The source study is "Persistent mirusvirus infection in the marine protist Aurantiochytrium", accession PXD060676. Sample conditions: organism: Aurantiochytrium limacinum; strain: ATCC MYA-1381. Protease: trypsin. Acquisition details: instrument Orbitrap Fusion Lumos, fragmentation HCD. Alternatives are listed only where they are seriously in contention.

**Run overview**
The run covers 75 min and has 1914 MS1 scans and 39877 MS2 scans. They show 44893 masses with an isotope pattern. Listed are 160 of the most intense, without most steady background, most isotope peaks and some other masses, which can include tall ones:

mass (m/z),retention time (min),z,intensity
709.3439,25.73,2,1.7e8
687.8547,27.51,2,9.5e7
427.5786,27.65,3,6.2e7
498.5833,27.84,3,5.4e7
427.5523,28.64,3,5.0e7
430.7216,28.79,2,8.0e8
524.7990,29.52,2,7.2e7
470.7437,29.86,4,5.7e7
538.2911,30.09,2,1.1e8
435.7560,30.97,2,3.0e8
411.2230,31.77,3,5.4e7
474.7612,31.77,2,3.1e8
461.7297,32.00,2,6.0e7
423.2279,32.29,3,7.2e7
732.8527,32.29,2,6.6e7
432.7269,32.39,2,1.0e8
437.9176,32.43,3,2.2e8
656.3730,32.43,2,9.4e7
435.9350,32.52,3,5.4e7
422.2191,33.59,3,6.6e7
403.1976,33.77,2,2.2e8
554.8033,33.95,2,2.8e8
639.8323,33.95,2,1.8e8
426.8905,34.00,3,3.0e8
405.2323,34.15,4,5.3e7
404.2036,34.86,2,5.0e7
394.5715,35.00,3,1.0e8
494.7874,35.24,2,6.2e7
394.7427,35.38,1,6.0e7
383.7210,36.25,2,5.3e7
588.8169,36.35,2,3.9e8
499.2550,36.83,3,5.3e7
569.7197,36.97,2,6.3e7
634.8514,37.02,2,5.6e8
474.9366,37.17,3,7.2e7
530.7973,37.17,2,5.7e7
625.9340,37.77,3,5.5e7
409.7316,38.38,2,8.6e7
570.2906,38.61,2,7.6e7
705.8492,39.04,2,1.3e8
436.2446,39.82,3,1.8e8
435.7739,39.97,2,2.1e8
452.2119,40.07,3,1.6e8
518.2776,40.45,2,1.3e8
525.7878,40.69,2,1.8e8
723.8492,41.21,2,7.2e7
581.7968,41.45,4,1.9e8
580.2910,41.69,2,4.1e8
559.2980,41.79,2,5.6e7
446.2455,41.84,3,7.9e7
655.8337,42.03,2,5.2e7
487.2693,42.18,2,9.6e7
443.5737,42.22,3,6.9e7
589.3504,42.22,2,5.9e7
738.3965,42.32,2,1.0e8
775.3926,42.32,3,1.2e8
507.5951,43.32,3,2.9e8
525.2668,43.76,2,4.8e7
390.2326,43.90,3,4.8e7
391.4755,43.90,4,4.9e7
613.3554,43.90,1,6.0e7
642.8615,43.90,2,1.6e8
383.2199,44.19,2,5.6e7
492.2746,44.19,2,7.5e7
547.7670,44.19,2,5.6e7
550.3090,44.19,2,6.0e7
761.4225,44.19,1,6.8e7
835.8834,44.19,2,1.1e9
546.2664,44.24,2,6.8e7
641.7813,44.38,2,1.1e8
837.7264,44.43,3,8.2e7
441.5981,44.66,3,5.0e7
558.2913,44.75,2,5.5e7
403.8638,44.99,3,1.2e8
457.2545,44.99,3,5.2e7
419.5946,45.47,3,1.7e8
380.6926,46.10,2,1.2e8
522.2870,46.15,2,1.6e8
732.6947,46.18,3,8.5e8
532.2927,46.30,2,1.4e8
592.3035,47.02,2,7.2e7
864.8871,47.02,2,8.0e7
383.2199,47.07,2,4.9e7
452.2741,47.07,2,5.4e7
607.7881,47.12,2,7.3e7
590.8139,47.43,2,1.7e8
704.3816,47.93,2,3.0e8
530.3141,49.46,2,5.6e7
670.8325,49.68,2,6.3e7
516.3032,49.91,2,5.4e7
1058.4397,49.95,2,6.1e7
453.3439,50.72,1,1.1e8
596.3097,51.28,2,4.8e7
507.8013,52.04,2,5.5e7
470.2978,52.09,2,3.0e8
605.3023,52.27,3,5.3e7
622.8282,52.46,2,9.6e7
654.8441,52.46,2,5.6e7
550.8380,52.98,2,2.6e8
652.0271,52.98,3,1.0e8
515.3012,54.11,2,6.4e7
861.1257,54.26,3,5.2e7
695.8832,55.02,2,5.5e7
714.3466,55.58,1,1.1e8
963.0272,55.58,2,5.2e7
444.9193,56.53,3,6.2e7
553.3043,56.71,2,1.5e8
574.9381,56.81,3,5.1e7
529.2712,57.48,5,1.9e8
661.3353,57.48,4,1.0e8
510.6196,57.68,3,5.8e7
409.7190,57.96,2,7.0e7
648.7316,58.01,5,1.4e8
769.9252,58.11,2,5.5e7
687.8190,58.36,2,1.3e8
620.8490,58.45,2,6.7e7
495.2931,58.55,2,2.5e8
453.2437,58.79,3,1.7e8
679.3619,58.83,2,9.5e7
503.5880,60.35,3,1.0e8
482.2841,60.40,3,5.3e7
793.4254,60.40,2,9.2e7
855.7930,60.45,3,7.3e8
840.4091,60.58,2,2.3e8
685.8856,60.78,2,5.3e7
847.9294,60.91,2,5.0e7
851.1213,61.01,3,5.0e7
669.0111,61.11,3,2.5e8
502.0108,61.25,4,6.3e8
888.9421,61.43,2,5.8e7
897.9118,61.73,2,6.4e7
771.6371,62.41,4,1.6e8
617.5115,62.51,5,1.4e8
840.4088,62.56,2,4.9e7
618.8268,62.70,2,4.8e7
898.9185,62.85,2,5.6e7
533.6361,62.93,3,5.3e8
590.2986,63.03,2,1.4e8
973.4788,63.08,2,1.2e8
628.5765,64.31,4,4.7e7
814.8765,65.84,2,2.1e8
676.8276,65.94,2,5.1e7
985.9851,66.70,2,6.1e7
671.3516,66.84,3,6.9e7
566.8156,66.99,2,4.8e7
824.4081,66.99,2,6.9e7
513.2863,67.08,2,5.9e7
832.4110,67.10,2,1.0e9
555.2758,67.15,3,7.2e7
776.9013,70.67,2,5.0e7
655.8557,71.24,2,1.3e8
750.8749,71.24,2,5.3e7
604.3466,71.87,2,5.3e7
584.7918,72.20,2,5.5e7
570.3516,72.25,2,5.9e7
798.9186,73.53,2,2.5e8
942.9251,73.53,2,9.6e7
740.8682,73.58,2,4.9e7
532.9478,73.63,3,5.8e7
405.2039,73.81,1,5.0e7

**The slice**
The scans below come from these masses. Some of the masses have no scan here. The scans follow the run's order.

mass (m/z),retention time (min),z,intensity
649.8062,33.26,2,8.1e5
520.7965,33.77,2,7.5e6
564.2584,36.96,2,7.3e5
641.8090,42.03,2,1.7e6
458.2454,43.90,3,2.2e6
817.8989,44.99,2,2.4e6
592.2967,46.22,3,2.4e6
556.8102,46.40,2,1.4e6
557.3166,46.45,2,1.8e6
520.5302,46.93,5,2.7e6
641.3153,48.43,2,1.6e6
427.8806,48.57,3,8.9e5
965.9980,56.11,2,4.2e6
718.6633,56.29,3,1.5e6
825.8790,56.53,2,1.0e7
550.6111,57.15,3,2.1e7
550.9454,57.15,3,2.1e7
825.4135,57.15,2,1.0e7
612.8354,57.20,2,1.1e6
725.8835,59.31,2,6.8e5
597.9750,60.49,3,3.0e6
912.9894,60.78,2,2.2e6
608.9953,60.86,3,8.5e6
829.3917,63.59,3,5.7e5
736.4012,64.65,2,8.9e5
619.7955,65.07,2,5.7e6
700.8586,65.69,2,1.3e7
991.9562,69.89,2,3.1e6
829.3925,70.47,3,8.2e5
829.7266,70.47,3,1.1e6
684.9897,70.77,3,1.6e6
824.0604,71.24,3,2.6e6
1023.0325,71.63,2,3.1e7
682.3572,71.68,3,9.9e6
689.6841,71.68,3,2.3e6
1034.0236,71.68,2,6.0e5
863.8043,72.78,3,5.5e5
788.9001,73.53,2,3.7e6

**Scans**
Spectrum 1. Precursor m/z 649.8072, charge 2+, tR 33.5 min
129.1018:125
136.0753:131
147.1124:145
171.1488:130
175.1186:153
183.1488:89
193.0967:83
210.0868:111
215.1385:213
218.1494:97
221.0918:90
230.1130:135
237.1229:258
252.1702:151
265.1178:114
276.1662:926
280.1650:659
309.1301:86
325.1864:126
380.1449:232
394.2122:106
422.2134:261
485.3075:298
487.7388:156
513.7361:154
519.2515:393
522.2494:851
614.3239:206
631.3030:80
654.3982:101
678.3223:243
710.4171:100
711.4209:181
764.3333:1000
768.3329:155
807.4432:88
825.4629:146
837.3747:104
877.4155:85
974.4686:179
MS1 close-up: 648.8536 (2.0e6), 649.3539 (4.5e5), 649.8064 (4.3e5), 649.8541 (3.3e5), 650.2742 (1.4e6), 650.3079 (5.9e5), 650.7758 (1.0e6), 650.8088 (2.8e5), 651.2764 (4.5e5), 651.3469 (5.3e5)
Match: TYDLQPTM[Oxidation]GTR
Match probability: 0.98
Marked peaks:
Y immonium: 136.0753
y1: 175.1186
a2: 237.1229
b2: 265.1178
y2: 276.1662
b3: 380.1449
y6-CH4SO: 614.3239
y6: 678.3223

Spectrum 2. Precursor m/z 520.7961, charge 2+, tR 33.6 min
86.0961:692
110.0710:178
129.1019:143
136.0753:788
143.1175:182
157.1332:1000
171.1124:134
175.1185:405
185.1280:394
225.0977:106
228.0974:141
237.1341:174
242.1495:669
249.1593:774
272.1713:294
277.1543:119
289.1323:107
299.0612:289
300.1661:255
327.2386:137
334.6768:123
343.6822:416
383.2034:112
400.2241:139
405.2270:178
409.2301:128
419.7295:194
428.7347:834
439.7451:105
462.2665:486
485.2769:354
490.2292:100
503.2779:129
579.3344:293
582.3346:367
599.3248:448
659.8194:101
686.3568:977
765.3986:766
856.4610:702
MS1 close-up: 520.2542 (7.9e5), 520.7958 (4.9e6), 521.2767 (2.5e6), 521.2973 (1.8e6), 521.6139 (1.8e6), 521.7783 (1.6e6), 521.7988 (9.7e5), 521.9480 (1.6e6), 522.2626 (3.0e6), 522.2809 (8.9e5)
Match: ALGLSHSLSR
Match probability: 0.99
Marked peaks:
L/I immonium: 86.0961
H immonium: 110.0710
internal LG-CO: 143.1175
a2: 157.1332
internal LG: 171.1124
y1: 175.1185
b2: 185.1280
internal SH: 225.0977
b3: 242.1495
y5++: 300.1661
y6-H2O++: 334.6768
y6++: 343.6822
y7++: 400.2241
y8-H2O++: 419.7295
y8++: 428.7347
y4: 462.2665
y9++: 485.2769
y5: 599.3248
y6: 686.3568
y8: 856.4610

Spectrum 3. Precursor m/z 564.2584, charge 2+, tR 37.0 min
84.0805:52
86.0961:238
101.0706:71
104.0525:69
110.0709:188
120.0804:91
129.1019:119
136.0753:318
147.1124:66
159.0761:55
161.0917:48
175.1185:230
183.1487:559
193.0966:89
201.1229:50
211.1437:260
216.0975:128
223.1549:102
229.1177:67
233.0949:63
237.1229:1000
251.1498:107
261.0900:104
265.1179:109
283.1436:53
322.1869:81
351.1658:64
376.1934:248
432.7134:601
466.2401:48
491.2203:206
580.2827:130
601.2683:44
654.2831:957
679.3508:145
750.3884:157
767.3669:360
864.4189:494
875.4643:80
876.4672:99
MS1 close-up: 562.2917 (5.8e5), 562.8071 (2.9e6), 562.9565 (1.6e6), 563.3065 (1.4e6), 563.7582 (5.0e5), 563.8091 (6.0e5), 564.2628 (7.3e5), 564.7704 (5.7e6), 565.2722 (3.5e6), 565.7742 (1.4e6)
Match: unassigned

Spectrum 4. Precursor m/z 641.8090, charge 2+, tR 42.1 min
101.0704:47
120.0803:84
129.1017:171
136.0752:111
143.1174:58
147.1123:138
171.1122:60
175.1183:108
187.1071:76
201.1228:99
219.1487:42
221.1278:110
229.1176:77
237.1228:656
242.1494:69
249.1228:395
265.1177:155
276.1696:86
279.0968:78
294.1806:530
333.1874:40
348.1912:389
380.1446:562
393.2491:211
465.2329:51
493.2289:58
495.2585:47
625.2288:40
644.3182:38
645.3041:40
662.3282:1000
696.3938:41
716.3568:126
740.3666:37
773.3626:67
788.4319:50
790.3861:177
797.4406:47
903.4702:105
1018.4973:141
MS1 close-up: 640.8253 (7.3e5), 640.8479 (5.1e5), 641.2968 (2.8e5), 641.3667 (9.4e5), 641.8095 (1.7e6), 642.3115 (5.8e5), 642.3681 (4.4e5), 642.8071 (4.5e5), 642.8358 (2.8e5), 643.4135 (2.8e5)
Against scan 1, the neutral mass is about 16.00 Da lighter. The peaks in common include scan 1's b2, b3, y1 and y2. Shifted by that mass: scan 1's y6 to 662.3282.
Match: TYDLQPTMGTR
Match probability: 0.99
Marked peaks:
Q immonium: 101.0704
Y immonium: 136.0752
y1: 175.1183
internal DL-CO: 201.1228
internal DL: 229.1176
a2: 237.1228
internal LQ: 242.1494
b2: 265.1177
y2: 276.1696
internal YD: 279.0968
y3: 333.1874
b3: 380.1446
a4: 465.2329
b4: 493.2289
y6-H2O: 644.3182
y6-NH3: 645.3041
y6: 662.3282
y7-NH3: 773.3626
y7: 790.3861
y8: 903.4702
y9: 1018.4973

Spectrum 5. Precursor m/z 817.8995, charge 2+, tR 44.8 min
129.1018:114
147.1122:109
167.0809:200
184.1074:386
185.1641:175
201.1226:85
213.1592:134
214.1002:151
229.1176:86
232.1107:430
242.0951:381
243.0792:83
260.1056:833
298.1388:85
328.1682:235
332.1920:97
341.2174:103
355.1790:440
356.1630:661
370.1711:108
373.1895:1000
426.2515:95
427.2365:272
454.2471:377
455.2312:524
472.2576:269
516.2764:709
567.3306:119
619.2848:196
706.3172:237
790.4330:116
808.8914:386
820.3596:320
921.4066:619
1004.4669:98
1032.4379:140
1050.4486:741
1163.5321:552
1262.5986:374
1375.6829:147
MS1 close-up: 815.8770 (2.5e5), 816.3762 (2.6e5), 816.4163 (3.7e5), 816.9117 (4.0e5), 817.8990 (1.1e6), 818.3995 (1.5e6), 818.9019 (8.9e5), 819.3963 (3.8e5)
Match: QMIVIETNSCPSGQK
Match probability: 0.99
Marked peaks:
y1-H2O: 129.1018
y1: 147.1122
internal IV-CO: 185.1641
internal IV: 213.1592
a2: 232.1107
b2-H2O: 242.0951
b2-NH3: 243.0792
b2: 260.1056
y3: 332.1920
b3-H2O: 355.1790
b3-NH3: 356.1630
internal PSGQ: 370.1711
b3: 373.1895
b4-H2O: 454.2471
b4-NH3: 455.2312
b4: 472.2576
y5: 516.2764
b5-H2O: 567.3306
y6: 619.2848
y7: 706.3172
p-H2O++: 808.8914
y8: 820.3596
y9: 921.4066
y10-H2O: 1032.4379
y10: 1050.4486
y11: 1163.5321
y12: 1262.5986
y13: 1375.6829

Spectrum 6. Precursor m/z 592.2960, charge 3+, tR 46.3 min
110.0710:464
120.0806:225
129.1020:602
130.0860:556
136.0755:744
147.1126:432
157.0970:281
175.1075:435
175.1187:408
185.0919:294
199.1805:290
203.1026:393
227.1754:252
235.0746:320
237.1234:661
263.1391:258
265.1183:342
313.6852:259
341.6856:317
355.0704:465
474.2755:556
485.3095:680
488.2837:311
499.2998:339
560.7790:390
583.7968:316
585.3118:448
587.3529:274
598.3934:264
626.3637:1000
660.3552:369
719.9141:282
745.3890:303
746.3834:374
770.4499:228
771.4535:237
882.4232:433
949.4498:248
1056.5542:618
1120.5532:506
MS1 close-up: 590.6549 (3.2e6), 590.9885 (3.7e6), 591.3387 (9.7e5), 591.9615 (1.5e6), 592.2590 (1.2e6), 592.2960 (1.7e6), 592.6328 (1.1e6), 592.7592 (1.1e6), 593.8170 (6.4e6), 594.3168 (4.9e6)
Match: TTELAHPGTMM[Oxidation]VALER isolated at M+2
Match probability: 0.45
Also possible: TTELAHPGTM[Oxidation]MVALER isolated at M+2 (confidence 0.40); anything else (confidence 0.15)
Localization is not certain.
Marked peaks (top candidate):
H immonium: 110.0710
a2: 175.1075
y1: 175.1187
b2-H2O: 185.0919
b2: 203.1026
y4: 488.2837
y10++: 560.7790
y5: 587.3529
y8-NH3: 949.4498
y10-CH4SO: 1056.5542
y10: 1120.5532

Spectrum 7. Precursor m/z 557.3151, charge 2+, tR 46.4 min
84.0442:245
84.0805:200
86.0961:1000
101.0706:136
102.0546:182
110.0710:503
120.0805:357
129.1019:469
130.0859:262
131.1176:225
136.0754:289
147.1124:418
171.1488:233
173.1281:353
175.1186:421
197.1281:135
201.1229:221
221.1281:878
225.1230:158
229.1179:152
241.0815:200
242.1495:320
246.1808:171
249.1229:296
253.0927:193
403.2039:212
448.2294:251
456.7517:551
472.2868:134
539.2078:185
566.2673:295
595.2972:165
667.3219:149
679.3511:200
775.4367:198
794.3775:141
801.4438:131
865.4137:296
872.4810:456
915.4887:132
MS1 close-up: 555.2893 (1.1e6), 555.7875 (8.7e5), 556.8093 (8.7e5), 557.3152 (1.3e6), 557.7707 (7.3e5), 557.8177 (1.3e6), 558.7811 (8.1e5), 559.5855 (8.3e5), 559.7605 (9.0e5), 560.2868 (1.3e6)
Match: SLHDALMVVK isolated at M+1
Match probability: 0.60
Also possible: anything else (confidence 0.40)
Marked peaks:
K-NH3 immonium: 84.0805
L/I immonium: 86.0961
H immonium: 110.0710
y1-H2O: 129.1019
y1-NH3: 130.0859
y1: 147.1124
a2: 173.1281
b2: 201.1229
y2: 246.1808
y8++: 456.7517
y7: 775.4367

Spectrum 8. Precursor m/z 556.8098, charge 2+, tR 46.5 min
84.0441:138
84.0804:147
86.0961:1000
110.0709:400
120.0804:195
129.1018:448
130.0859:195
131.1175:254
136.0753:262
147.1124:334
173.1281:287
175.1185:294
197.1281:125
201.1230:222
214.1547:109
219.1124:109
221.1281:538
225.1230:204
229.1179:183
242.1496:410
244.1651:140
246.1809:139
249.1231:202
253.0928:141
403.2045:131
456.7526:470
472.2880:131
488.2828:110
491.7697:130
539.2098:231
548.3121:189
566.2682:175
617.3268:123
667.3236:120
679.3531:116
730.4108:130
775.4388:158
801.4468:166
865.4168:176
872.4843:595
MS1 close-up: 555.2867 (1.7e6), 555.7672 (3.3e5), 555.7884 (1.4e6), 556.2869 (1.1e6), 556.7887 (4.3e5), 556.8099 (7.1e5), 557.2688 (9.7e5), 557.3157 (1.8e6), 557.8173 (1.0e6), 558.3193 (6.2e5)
Match: SLHDALMVVK
Match probability: 0.90
Marked peaks:
K-NH3 immonium: 84.0804
L/I immonium: 86.0961
H immonium: 110.0709
y1-H2O: 129.1018
y1-NH3: 130.0859
y1: 147.1124
a2: 173.1281
b2: 201.1230
y2: 246.1809
y8++: 456.7526
y7: 775.4388

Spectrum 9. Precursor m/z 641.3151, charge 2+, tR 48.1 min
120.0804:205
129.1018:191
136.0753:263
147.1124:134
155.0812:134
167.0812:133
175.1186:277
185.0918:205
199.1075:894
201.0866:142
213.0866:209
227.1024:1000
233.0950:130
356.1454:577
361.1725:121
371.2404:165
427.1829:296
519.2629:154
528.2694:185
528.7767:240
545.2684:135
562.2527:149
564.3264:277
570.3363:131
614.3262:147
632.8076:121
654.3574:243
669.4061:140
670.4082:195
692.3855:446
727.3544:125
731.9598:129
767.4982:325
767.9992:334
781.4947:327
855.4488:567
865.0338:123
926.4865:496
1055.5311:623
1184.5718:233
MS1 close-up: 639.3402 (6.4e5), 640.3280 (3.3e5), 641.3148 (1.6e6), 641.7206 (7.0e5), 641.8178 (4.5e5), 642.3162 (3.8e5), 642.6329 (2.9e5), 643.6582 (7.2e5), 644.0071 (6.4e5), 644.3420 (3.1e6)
Match: PEEAYQNFRK
Match probability: 0.99
Marked peaks:
F immonium: 120.0804
y1-H2O: 129.1018
Y immonium: 136.0753
y1: 147.1124
a2: 199.1075
internal EA: 201.0866
b2: 227.1024
b3: 356.1454
b4: 427.1829
y8-H2O++: 519.2629
y8++: 528.2694
y4: 564.3264
p-NH3++: 632.8076
y5: 692.3855
y6: 855.4488
y7: 926.4865
y8: 1055.5311
y9: 1184.5718

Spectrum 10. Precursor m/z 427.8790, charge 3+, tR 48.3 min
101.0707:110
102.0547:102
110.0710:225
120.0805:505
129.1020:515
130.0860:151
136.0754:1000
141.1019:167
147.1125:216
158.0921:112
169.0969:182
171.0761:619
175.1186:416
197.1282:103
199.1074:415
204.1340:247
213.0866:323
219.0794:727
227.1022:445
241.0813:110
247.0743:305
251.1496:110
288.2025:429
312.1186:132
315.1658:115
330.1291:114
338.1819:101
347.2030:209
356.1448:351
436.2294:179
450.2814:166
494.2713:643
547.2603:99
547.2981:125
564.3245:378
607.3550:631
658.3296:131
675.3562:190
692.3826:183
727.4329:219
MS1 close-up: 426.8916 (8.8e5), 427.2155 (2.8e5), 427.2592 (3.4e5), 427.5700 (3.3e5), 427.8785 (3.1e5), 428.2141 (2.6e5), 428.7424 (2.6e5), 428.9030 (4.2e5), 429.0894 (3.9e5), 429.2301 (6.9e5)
The same neutral mass as scan 9, in a different charge state and at about the same time. Recurring here: that scan's b2, b3, y1, y4 and y5.
Match: PEEAYQNFRK
Match probability: 0.99
Marked peaks:
Q immonium: 101.0707
E immonium: 102.0547
F immonium: 120.0805
y1-H2O: 129.1020
y1-NH3: 130.0860
Y immonium: 136.0754
y1: 147.1125
a2: 199.1074
b2: 227.1022
internal EEA-H2O: 312.1186
internal EEA: 330.1291
y5-NH3++: 338.1819
b3: 356.1448
y3: 450.2814
y4-NH3: 547.2981
y4: 564.3245
y5-NH3: 675.3562
y5: 692.3826

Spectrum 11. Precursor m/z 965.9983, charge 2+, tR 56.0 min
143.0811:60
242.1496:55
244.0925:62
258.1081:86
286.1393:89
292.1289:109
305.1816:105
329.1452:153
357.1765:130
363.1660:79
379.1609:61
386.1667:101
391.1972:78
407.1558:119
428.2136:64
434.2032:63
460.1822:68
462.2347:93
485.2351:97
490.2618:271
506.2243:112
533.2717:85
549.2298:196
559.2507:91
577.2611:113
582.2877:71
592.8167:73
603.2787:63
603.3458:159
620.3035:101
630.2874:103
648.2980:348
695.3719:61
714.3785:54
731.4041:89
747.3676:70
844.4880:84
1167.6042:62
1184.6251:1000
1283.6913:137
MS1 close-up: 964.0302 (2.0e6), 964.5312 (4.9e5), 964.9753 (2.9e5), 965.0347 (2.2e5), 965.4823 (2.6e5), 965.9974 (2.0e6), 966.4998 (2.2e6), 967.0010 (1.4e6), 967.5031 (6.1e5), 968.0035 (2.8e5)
Match: AAVDAGYVPNELQIGQTGK
Match probability: 0.99
Marked peaks:
b2: 143.0811
b3: 242.1496
internal NE: 244.0925
internal AVD: 286.1393
internal AGY: 292.1289
y3: 305.1816
b4: 357.1765
internal AGYV: 391.1972
internal DAGY: 407.1558
b5: 428.2136
b6: 485.2351
y5: 490.2618
internal PNELQ: 582.2877
y11++: 592.8167
y6: 603.3458
a7: 620.3035
b7-H2O: 630.2874
b7: 648.2980
internal PNELQI: 695.3719
y7-NH3: 714.3785
y7: 731.4041
b8: 747.3676
y8: 844.4880
y11-NH3: 1167.6042
y11: 1184.6251
y12: 1283.6913

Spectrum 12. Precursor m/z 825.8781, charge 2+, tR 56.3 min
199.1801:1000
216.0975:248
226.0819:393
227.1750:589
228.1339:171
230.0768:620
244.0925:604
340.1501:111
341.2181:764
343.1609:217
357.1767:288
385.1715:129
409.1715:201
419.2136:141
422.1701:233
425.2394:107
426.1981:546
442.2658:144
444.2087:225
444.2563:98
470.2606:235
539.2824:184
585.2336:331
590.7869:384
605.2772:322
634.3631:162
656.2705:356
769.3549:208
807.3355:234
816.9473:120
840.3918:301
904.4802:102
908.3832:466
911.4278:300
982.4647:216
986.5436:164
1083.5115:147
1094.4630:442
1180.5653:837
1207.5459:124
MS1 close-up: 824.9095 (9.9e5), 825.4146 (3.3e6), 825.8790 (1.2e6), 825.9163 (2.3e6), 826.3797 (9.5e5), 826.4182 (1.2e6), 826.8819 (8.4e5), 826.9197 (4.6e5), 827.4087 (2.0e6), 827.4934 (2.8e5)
Match: DNLTLWTSDGEE[Methyl]KE
Match probability: 0.35
Also possible: DNLTLWTSDGEEKE[Methyl] (confidence 0.30); DNLTLWTSDGEEK[Methyl]E (confidence 0.20)
Localization is not certain.
Marked peaks (top candidate):
b2: 230.0768
b3: 343.1609
y3: 419.2136
b4-H2O: 426.1981
internal NLTL: 442.2658
b4: 444.2087
b5-H2O: 539.2824
y5: 605.2772
y7: 807.3355
y8: 908.3832
y9: 1094.4630
y10: 1207.5459

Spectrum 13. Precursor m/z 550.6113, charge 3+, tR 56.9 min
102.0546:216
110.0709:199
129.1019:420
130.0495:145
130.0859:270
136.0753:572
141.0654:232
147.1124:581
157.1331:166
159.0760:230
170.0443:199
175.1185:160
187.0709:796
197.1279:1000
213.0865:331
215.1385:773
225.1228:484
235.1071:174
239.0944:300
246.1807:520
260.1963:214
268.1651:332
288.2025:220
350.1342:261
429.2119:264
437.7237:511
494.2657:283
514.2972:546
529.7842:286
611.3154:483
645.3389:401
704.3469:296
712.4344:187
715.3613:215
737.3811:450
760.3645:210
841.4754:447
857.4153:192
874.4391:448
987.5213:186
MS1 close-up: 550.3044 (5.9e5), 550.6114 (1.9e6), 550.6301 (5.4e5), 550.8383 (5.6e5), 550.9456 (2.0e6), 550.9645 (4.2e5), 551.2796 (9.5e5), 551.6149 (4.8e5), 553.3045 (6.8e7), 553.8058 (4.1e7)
Match: ELGEYALHNFTEVK
Match probability: 0.99
Marked peaks:
a1: 102.0546
H immonium: 110.0709
y1-H2O: 129.1019
y1-NH3: 130.0859
Y immonium: 136.0753
y1: 147.1124
internal GE-CO: 159.0760
internal GE: 187.0709
a2: 215.1385
b2-H2O: 225.1228
internal YA: 235.1071
y2: 246.1807
internal GEY: 350.1342
y7-NH3++: 429.2119
y7++: 437.7237
y8++: 494.2657
y9++: 529.7842
y10++: 611.3154
y12++: 704.3469
y6: 737.3811
y7-NH3: 857.4153
y7: 874.4391
y8: 987.5213

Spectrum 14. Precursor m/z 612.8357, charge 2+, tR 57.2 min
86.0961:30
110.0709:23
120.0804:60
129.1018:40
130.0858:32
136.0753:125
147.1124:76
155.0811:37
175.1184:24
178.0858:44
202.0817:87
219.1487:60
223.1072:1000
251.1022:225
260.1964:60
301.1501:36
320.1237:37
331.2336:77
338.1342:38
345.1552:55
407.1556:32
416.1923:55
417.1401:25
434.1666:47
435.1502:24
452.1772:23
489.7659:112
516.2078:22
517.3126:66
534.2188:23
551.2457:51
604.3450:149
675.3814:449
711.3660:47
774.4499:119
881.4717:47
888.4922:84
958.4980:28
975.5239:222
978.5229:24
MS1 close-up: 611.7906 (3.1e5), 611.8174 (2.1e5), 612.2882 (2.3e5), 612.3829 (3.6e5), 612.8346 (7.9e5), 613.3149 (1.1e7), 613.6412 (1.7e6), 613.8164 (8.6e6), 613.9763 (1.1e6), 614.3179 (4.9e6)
Match: VFPGLGVYSASK
Match probability: 0.90
Marked peaks:
L/I immonium: 86.0961
F immonium: 120.0804
y1-H2O: 129.1018
y1-NH3: 130.0858
Y immonium: 136.0753
y1: 147.1124
a2: 219.1487
y10++: 489.7659
y7: 711.3660
y9: 881.4717
y10: 978.5229

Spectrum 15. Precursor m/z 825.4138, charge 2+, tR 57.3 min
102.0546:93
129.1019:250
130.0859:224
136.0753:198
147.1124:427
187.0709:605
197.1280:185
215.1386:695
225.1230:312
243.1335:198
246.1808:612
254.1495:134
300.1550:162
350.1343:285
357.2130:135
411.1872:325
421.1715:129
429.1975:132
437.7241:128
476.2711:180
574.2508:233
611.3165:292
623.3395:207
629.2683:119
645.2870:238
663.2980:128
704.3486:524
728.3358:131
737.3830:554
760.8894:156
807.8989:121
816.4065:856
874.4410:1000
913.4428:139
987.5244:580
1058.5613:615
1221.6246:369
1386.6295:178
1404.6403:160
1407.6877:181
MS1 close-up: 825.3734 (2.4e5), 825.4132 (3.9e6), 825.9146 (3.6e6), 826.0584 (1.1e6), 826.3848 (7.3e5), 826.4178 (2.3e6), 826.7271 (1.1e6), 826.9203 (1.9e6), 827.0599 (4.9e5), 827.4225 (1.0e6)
The same neutral mass as scan 13, in a different charge state and at about the same time. Shared peaks include that scan's y1, y2, y6, y7, y7++, y8, y10++ and y12++.
Match: ELGEYALHNFTEVK
Match probability: 0.99
Marked peaks:
a1: 102.0546
y1-H2O: 129.1019
y1-NH3: 130.0859
Y immonium: 136.0753
y1: 147.1124
internal GE: 187.0709
a2: 215.1386
b2-H2O: 225.1230
b2: 243.1335
y2: 246.1808
b3: 300.1550
internal GEY: 350.1343
y3-H2O: 357.2130
b4-H2O: 411.1872
internal GEYA: 421.1715
b4: 429.1975
y7++: 437.7241
y4: 476.2711
b5-H2O: 574.2508
y10++: 611.3165
y5: 623.3395
b6-H2O: 645.2870
b6: 663.2980
y12++: 704.3486
y6: 737.3830
y13++: 760.8894
p-H2O++: 816.4065
y7: 874.4410
b8: 913.4428
y8: 987.5244
y9: 1058.5613
y10: 1221.6246
b12-H2O: 1386.6295
b12: 1404.6403
y12: 1407.6877

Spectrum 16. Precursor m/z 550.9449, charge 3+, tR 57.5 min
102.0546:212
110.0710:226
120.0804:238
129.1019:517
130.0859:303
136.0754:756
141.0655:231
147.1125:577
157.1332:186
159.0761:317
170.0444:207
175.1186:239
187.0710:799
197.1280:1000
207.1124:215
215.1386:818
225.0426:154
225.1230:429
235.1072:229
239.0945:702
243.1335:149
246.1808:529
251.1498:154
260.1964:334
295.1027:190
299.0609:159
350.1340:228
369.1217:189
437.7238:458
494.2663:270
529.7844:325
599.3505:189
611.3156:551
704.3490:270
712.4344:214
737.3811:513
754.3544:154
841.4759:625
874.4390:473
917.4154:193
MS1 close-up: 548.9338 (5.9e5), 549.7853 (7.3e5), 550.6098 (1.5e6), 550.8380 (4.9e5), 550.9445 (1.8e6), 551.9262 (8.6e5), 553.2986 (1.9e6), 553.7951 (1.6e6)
Match: ELGEYALHNFTEVK isolated at M+1
Match probability: 0.99
Marked peaks:
a1: 102.0546
H immonium: 110.0710
F immonium: 120.0804
y1-H2O: 129.1019
y1-NH3: 130.0859
Y immonium: 136.0754
y1: 147.1125
internal GE-CO: 159.0761
internal GE: 187.0710
internal YA-CO: 207.1124
a2: 215.1386
b2-H2O: 225.1230
internal YA: 235.1072
b2: 243.1335
y2: 246.1808
internal LH: 251.1498
internal GEY: 350.1340
y7++: 437.7238
y8++: 494.2663
y9++: 529.7844
y10++: 611.3156
y12++: 704.3490
y6: 737.3811
y7: 874.4390

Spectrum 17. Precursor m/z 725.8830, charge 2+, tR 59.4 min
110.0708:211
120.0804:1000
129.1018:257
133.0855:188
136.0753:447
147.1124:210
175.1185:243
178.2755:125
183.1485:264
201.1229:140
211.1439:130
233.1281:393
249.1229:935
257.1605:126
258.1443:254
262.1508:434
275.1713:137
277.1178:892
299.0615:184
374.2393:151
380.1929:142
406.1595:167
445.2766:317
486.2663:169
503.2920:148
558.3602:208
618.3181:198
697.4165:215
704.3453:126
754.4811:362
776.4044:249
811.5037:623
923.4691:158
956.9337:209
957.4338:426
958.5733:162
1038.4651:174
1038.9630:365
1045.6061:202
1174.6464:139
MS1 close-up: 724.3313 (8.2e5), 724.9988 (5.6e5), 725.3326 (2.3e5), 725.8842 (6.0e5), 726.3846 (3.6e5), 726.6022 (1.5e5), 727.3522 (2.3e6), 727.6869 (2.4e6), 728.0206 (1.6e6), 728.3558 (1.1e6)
Match: FEESFGPVLAVQK
Match probability: 0.99
Marked peaks:
F immonium: 120.0804
y1-H2O: 129.1018
y1: 147.1124
a2: 249.1229
y2-H2O: 257.1605
y2-NH3: 258.1443
y2: 275.1713
b2: 277.1178
y3: 374.2393
b3: 406.1595
y4: 445.2766
y5: 558.3602
y7: 754.4811
y8: 811.5037
y9: 958.5733
y10: 1045.6061
y11: 1174.6464

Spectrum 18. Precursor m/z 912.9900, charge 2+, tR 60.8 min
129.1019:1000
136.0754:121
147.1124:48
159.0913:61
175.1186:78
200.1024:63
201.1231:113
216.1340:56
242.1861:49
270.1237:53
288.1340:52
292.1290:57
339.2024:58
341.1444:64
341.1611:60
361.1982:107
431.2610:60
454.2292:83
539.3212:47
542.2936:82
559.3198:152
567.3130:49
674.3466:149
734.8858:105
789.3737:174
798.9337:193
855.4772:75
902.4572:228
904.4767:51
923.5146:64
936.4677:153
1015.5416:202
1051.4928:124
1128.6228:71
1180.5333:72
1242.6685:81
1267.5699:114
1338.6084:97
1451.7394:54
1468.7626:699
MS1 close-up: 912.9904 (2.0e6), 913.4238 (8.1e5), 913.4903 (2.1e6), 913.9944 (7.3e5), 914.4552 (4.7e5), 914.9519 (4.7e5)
Match: DLKPENLLLDDQGNLK
Match probability: 0.90
Also possible: DLKPENLLLDENGNLK (confidence 0.10)
The fragments do not clearly separate these candidates.
Marked peaks (top candidate):
y1-H2O: 129.1019
y1: 147.1124
a2: 201.1231
y2-H2O: 242.1861
b3-H2O: 339.2024
internal PEN: 341.1444
y4: 431.2610
internal PENL: 454.2292
y5-NH3: 542.2936
y5: 559.3198
b10-H2O++: 567.3130
y6: 674.3466
y13++: 734.8858
y7: 789.3737
y14++: 798.9337
y15++: 855.4772
y8: 902.4572
p-NH3++: 904.4767
b8: 923.5146
y9: 1015.5416
y10: 1128.6228
y11: 1242.6685
b13: 1451.7394
y13: 1468.7626

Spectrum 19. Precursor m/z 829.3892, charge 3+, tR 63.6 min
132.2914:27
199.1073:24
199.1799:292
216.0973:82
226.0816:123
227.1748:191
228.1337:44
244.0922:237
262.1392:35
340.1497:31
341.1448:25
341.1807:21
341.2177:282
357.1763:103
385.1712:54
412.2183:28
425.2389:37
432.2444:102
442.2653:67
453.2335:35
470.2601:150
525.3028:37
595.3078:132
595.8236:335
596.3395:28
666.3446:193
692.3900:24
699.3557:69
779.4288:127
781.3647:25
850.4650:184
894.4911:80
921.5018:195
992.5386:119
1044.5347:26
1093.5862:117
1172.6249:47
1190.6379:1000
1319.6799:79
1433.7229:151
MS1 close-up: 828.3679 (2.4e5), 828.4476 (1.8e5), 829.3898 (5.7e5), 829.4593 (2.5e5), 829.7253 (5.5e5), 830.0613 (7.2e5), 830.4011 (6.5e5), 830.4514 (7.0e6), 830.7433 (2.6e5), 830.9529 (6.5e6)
Match: MVHNGIEYSDM[Oxidation]EGIGEAYTILK
Match probability: 0.60
Also possible: anything else (confidence 0.40)
Marked peaks:
b7: 781.3647
y8: 894.4911

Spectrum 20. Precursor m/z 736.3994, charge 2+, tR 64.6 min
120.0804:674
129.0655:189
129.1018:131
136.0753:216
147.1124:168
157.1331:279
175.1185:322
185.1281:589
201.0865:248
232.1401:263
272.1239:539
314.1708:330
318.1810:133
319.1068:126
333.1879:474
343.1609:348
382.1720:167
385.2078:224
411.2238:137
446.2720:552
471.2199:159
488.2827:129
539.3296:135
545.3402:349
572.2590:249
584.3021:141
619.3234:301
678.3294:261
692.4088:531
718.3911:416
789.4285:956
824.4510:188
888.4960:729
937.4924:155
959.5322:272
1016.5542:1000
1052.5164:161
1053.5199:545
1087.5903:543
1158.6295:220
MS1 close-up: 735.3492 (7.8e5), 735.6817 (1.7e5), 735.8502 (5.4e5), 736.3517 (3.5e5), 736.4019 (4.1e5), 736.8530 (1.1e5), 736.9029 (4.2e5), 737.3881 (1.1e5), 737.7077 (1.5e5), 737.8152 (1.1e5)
Match: VAE[Methyl]AAGAVAVMALER
Match probability: 0.25
Also possible: anything else (confidence 0.75)
Marked peaks:
internal AG: 129.0655
internal AL-CO: 157.1331
y1: 175.1185
internal AL: 185.1281
b3: 314.1708
internal E[Methyl]AAG: 343.1609
b4: 385.2078
y4: 488.2827
b7: 584.3021
y5: 619.3234
y6: 718.3911
y7: 789.4285
y8: 888.4960
y9: 959.5322
y10: 1016.5542
y11: 1087.5903
y12: 1158.6295

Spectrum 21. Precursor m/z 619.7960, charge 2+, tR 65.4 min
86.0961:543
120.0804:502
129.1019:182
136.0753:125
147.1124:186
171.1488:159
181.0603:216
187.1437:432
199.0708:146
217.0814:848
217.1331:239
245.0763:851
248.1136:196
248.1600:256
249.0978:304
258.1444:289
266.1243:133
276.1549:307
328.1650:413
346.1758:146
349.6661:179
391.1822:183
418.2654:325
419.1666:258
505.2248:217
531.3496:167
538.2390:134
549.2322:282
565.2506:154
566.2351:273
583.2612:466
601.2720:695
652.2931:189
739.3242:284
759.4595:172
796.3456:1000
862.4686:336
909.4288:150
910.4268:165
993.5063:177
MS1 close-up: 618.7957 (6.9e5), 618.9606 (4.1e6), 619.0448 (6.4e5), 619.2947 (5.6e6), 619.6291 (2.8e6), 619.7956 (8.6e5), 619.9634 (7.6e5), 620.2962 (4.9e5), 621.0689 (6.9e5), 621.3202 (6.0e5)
Match: DEMCDLIGITK isolated at M+1
Match probability: 0.99
Marked peaks:
L/I immonium: 86.0961
y1-H2O: 129.1019
y1: 147.1124
a2: 217.0814
b2: 245.0763
y2: 248.1600
y4: 418.2654
y5: 531.3496
y7: 759.4595
y8: 862.4686
y9: 993.5063

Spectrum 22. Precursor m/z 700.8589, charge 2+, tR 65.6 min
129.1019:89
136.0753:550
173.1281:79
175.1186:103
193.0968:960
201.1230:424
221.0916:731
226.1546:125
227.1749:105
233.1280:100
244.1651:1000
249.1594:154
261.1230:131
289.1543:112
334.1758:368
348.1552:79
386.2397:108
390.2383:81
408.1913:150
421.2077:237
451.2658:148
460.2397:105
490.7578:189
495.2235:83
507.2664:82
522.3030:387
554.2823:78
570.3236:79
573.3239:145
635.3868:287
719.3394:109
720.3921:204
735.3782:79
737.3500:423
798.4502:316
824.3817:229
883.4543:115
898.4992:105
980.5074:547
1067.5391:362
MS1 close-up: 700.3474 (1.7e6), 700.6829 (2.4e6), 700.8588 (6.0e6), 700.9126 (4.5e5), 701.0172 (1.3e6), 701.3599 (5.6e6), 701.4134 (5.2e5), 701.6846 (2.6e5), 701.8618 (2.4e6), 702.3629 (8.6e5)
Match: GYISPYFLTDPK
Match probability: 0.99
Marked peaks:
y1-H2O: 129.1019
Y immonium: 136.0753
internal IS-CO: 173.1281
a2: 193.0968
internal IS: 201.1230
b2: 221.0916
y2-H2O: 226.1546
internal PY-CO: 233.1280
y2: 244.1651
internal PY: 261.1230
b3: 334.1758
internal SPY: 348.1552
internal PYF: 408.1913
b4: 421.2077
y4: 460.2397
y8++: 490.7578
internal SPYF: 495.2235
y5: 573.3239
y6: 720.3921
internal PYFLTD: 737.3500
y7: 883.4543
y8: 980.5074
y9: 1067.5391

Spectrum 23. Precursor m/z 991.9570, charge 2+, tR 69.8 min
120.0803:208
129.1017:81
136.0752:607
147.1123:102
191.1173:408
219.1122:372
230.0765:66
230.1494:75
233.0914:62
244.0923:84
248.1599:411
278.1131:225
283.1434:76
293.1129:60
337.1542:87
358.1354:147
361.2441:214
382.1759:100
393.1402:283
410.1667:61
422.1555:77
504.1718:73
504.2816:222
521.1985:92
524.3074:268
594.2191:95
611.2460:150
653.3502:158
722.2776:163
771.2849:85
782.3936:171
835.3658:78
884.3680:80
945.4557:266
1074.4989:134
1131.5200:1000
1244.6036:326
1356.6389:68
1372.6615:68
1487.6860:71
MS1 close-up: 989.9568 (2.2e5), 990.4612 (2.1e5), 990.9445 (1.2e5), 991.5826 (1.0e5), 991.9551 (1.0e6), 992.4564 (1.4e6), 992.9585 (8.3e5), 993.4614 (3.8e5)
Match: unassigned

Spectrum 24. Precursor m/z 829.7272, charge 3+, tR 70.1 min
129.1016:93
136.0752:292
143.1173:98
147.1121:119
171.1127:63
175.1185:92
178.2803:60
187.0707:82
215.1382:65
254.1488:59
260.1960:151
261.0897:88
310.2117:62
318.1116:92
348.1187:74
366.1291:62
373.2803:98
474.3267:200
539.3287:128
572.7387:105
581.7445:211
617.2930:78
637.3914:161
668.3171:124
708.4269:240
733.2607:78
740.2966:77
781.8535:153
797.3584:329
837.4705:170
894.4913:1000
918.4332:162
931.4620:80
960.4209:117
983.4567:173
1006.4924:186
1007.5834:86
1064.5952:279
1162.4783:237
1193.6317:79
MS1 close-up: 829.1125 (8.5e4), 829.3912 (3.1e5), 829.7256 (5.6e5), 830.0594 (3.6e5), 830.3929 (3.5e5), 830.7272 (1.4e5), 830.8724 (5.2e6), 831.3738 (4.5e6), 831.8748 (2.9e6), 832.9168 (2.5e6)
Match: M[Oxidation]VHNGIEYSDMEGIGEAYTILK isolated at M+1
Match probability: 0.90
Also possible: MVH[Oxidation]NGIEYSDMEGIGEAYTILK isolated at M+1 (confidence 0.10)
Localization is not certain.
Marked peaks (top candidate):
y1-H2O: 129.1016
Y immonium: 136.0752
internal GI-CO: 143.1173
y1: 147.1121
internal GI: 171.1127
internal EG: 187.0707
internal TI: 215.1382
y2: 260.1960
internal ME: 261.0897
internal MEG: 318.1116
internal YSD-H2O: 348.1187
internal YSD: 366.1291
y3: 373.2803
y4: 474.3267
b10-H2O++: 572.7387
b10++: 581.7445
y5: 637.3914
b6: 668.3171
y6: 708.4269
b13++: 740.2966
b7: 797.3584
y7: 837.4705
y8: 894.4913
b8: 960.4209
b9-CH4SO: 983.4567
y9: 1007.5834
y10: 1064.5952
b10: 1162.4783
y11: 1193.6317

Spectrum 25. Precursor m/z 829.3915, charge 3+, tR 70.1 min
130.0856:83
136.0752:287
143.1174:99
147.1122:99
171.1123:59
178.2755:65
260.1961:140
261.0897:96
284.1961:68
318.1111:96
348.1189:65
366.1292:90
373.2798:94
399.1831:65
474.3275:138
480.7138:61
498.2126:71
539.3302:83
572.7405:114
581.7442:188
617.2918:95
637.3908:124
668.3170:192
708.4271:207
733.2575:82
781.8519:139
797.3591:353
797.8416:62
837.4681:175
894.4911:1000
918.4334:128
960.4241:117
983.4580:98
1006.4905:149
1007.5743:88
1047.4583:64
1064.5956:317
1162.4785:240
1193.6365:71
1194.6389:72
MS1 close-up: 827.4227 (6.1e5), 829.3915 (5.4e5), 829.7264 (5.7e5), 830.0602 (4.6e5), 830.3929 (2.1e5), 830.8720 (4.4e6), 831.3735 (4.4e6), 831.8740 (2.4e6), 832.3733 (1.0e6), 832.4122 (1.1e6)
Match: M[Oxidation]VHNGIEYSDMEGIGEAYTILK
Match probability: 0.98
Marked peaks:
y1-NH3: 130.0856
Y immonium: 136.0752
internal GI-CO: 143.1174
y1: 147.1122
internal GI: 171.1123
y2: 260.1961
internal ME: 261.0897
internal MEG: 318.1111
internal YSD-H2O: 348.1189
internal YSD: 366.1292
y3: 373.2798
b7++: 399.1831
y4: 474.3275
b8++: 480.7138
b4: 498.2126
b10-H2O++: 572.7405
b10++: 581.7442
y5: 637.3908
b6: 668.3170
y6: 708.4271
b7: 797.3591
y7: 837.4681
y8: 894.4911
b8: 960.4241
b9-CH4SO: 983.4580
y9: 1007.5743
b9: 1047.4583
y10: 1064.5956
b10: 1162.4785
y11: 1193.6365
y11 isotope: 1194.6389

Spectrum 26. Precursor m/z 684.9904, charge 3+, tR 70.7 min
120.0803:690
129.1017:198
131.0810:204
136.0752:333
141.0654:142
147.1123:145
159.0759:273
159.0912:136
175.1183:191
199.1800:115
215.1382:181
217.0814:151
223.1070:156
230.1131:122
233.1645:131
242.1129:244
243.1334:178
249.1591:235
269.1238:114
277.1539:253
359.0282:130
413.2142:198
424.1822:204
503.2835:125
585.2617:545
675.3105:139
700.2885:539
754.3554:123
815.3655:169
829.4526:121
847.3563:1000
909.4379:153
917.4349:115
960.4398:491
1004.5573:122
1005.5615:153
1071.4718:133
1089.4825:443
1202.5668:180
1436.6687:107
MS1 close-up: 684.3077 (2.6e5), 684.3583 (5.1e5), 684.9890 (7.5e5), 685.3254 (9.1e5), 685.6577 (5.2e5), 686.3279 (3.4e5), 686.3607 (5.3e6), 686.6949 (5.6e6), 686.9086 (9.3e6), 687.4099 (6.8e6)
Match: no confident match

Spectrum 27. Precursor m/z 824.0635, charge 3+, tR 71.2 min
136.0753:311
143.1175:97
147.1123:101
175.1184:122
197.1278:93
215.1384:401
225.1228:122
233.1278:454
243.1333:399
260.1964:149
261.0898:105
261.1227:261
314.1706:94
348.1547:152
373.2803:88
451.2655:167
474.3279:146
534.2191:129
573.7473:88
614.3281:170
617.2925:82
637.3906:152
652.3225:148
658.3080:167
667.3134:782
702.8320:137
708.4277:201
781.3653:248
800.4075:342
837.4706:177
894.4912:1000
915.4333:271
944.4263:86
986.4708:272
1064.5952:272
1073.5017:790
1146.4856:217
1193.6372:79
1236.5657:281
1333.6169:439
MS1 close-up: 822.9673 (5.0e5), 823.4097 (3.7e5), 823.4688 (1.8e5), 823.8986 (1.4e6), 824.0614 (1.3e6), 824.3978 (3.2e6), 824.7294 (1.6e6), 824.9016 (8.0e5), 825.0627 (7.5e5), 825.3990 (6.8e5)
Relative to scan 25, the neutral mass is about 15.98 Da lighter. The peaks in common include that scan's y3, y4, y5, y6, y7, y8, y10 and y11. Shifted by that mass, divided by the ion's charge: that scan's b6 to 652.3225, b7 to 781.3653, b8 to 944.4263, b10 to 1146.4856, b10++ to 573.7473.
Match: MVHNGIEYSDMEGIGEAYTILK
Match probability: 0.99
Marked peaks:
Y immonium: 136.0753
y1: 147.1123
internal TI-H2O: 197.1278
internal TI: 215.1384
internal IE-H2O: 225.1228
internal IE: 243.1333
y2: 260.1964
internal ME: 261.0898
y3: 373.2803
y4: 474.3279
b10++: 573.7473
y5: 637.3906
b6: 652.3225
y6: 708.4277
b7: 781.3653
y7: 837.4706
y8: 894.4912
b8: 944.4263
y18-NH3++: 986.4708
y10: 1064.5952
b10: 1146.4856
y11: 1193.6372

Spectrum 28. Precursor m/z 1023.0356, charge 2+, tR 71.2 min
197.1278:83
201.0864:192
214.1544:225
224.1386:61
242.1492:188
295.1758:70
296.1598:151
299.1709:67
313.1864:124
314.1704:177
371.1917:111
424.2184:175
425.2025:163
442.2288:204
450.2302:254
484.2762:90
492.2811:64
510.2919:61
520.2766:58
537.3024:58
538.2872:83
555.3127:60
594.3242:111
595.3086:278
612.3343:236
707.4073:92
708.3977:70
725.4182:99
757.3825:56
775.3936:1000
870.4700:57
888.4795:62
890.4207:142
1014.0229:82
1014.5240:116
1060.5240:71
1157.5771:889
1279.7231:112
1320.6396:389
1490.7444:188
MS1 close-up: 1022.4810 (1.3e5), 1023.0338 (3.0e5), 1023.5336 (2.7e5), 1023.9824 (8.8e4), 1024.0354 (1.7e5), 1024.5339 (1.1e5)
Match: QIAELGIYPAVDPLDSTSR
Match probability: 0.99
Marked peaks:
internal AE: 201.0864
a2: 214.1544
b2-H2O: 224.1386
b2: 242.1492
b3-H2O: 295.1758
b3-NH3: 296.1598
b3: 313.1864
internal IAE: 314.1704
internal AELG: 371.1917
b4-H2O: 424.2184
b4-NH3: 425.2025
b4: 442.2288
y4: 450.2302
b5-H2O: 537.3024
b5-NH3: 538.2872
b5: 555.3127
b6-H2O: 594.3242
b6-NH3: 595.3086
b6: 612.3343
b7-H2O: 707.4073
b7-NH3: 708.3977
b7: 725.4182
y7-H2O: 757.3825
y7: 775.3936
b8-H2O: 870.4700
b8: 888.4795
y8: 890.4207
p-H2O++: 1014.0229
p-NH3++: 1014.5240
y10: 1060.5240
y11: 1157.5771
y12: 1320.6396
y14: 1490.7444

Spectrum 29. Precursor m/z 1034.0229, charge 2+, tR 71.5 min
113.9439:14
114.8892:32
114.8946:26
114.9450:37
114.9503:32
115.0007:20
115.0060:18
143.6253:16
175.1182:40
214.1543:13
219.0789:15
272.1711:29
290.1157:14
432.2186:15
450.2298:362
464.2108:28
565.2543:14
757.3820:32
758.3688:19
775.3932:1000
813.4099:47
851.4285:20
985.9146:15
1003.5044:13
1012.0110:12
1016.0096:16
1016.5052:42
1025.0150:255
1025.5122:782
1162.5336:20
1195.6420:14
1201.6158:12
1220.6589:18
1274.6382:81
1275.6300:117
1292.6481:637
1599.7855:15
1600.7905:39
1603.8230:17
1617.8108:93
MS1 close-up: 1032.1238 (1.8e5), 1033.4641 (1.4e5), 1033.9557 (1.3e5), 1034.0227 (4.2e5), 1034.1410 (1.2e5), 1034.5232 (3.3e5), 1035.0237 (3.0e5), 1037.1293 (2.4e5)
Match: QIAELGIYPAVDPLDSTSR with a sodium ion in place of a proton (+21.982 Da) (unlocalised)
Match probability: 0.40
Also possible: anything else (confidence 0.60)
Marked peaks:
y1: 175.1182
a2: 214.1543
y4-H2O: 432.2186
y4: 450.2298
b4: 464.2108
y5: 565.2543
y7-H2O: 757.3820
y7-NH3: 758.3688
y7: 775.3932
p-H2O++: 1025.0150
p-NH3++: 1025.5122
b12-H2O: 1274.6382
b12-NH3: 1275.6300
b12: 1292.6481
b15-NH3: 1600.7905
y15: 1603.8230
b15: 1617.8108

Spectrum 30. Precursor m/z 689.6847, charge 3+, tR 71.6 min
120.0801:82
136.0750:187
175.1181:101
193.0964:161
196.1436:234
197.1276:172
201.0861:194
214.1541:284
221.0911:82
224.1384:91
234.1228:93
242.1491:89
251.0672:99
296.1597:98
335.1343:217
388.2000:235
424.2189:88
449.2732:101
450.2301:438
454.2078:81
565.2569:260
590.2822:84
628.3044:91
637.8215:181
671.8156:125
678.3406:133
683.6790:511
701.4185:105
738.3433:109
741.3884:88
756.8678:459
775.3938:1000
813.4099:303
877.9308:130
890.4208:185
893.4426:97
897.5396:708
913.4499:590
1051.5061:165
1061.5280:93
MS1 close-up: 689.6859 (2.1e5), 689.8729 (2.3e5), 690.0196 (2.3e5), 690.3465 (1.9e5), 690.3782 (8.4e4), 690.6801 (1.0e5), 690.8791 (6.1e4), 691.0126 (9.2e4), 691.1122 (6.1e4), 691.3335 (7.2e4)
Match: not identified

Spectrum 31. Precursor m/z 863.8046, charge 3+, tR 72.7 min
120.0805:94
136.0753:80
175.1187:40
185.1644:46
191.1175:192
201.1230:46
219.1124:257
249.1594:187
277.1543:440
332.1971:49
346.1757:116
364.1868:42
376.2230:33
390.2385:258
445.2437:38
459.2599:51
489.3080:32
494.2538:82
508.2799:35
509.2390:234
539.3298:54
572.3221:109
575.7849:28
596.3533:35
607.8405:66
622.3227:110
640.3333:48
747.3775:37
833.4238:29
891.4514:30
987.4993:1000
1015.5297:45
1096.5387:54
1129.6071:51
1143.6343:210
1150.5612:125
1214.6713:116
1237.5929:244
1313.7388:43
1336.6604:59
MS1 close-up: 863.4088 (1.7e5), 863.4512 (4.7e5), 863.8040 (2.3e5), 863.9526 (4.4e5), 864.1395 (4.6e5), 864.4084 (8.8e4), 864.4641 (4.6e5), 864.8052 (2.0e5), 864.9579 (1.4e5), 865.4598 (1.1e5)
Match: no reliable match

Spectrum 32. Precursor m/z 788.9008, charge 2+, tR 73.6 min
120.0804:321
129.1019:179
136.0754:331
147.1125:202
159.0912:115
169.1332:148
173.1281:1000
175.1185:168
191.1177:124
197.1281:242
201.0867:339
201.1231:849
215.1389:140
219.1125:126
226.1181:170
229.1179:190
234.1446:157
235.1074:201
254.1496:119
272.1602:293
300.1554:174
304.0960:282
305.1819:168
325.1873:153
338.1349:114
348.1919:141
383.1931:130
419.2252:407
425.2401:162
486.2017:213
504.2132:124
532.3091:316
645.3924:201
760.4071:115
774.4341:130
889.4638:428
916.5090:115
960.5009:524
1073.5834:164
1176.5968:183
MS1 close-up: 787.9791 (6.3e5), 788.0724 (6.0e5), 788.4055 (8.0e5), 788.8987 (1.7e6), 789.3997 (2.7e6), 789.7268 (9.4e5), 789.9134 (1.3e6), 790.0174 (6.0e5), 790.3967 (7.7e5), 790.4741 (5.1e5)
Match: none found

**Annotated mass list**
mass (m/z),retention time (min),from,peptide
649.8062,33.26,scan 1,TYDLQPTM[Oxidation]GTR
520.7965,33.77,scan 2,ALGLSHSLSR
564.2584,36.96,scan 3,unlabelled
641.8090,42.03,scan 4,TYDLQPTMGTR
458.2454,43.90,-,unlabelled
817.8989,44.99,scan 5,QMIVIETNSCPSGQK
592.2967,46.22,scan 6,TTELAHPGTMM[Oxidation]VALER isolated at M+2 (site uncertain)
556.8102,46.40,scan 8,SLHDALMVVK
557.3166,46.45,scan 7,SLHDALMVVK isolated at M+1 (uncertain)
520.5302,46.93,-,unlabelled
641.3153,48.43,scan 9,PEEAYQNFRK
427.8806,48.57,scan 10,PEEAYQNFRK
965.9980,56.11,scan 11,AAVDAGYVPNELQIGQTGK
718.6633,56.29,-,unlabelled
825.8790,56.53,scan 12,DNLTLWTSDGEE[Methyl]KE (site uncertain)
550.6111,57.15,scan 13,ELGEYALHNFTEVK
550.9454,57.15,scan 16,ELGEYALHNFTEVK isolated at M+1
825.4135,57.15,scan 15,ELGEYALHNFTEVK
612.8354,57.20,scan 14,VFPGLGVYSASK
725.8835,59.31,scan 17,FEESFGPVLAVQK
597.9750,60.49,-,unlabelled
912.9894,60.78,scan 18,DLKPENLLLDDQGNLK
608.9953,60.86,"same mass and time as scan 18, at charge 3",DLKPENLLLDDQGNLK
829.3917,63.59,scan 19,MVHNGIEYSDM[Oxidation]EGIGEAYTILK (uncertain)
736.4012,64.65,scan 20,VAE[Methyl]AAGAVAVMALER (only a guess)
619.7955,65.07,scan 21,DEMCDLIGITK isolated at M+1
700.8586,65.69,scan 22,GYISPYFLTDPK
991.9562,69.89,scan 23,unlabelled
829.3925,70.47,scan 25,M[Oxidation]VHNGIEYSDMEGIGEAYTILK
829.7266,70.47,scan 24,M[Oxidation]VHNGIEYSDMEGIGEAYTILK isolated at M+1 (site uncertain)
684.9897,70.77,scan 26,unlabelled
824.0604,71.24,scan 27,MVHNGIEYSDMEGIGEAYTILK
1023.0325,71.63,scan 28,QIAELGIYPAVDPLDSTSR
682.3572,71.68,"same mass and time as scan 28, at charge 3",QIAELGIYPAVDPLDSTSR
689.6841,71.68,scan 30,unlabelled
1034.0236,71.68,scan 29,"QIAELGIYPAVDPLDSTSR, carrying a sodium ion in place of a proton (+21.982 Da) at an undetermined site (only a guess)"
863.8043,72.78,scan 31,unlabelled
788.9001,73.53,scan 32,unlabelled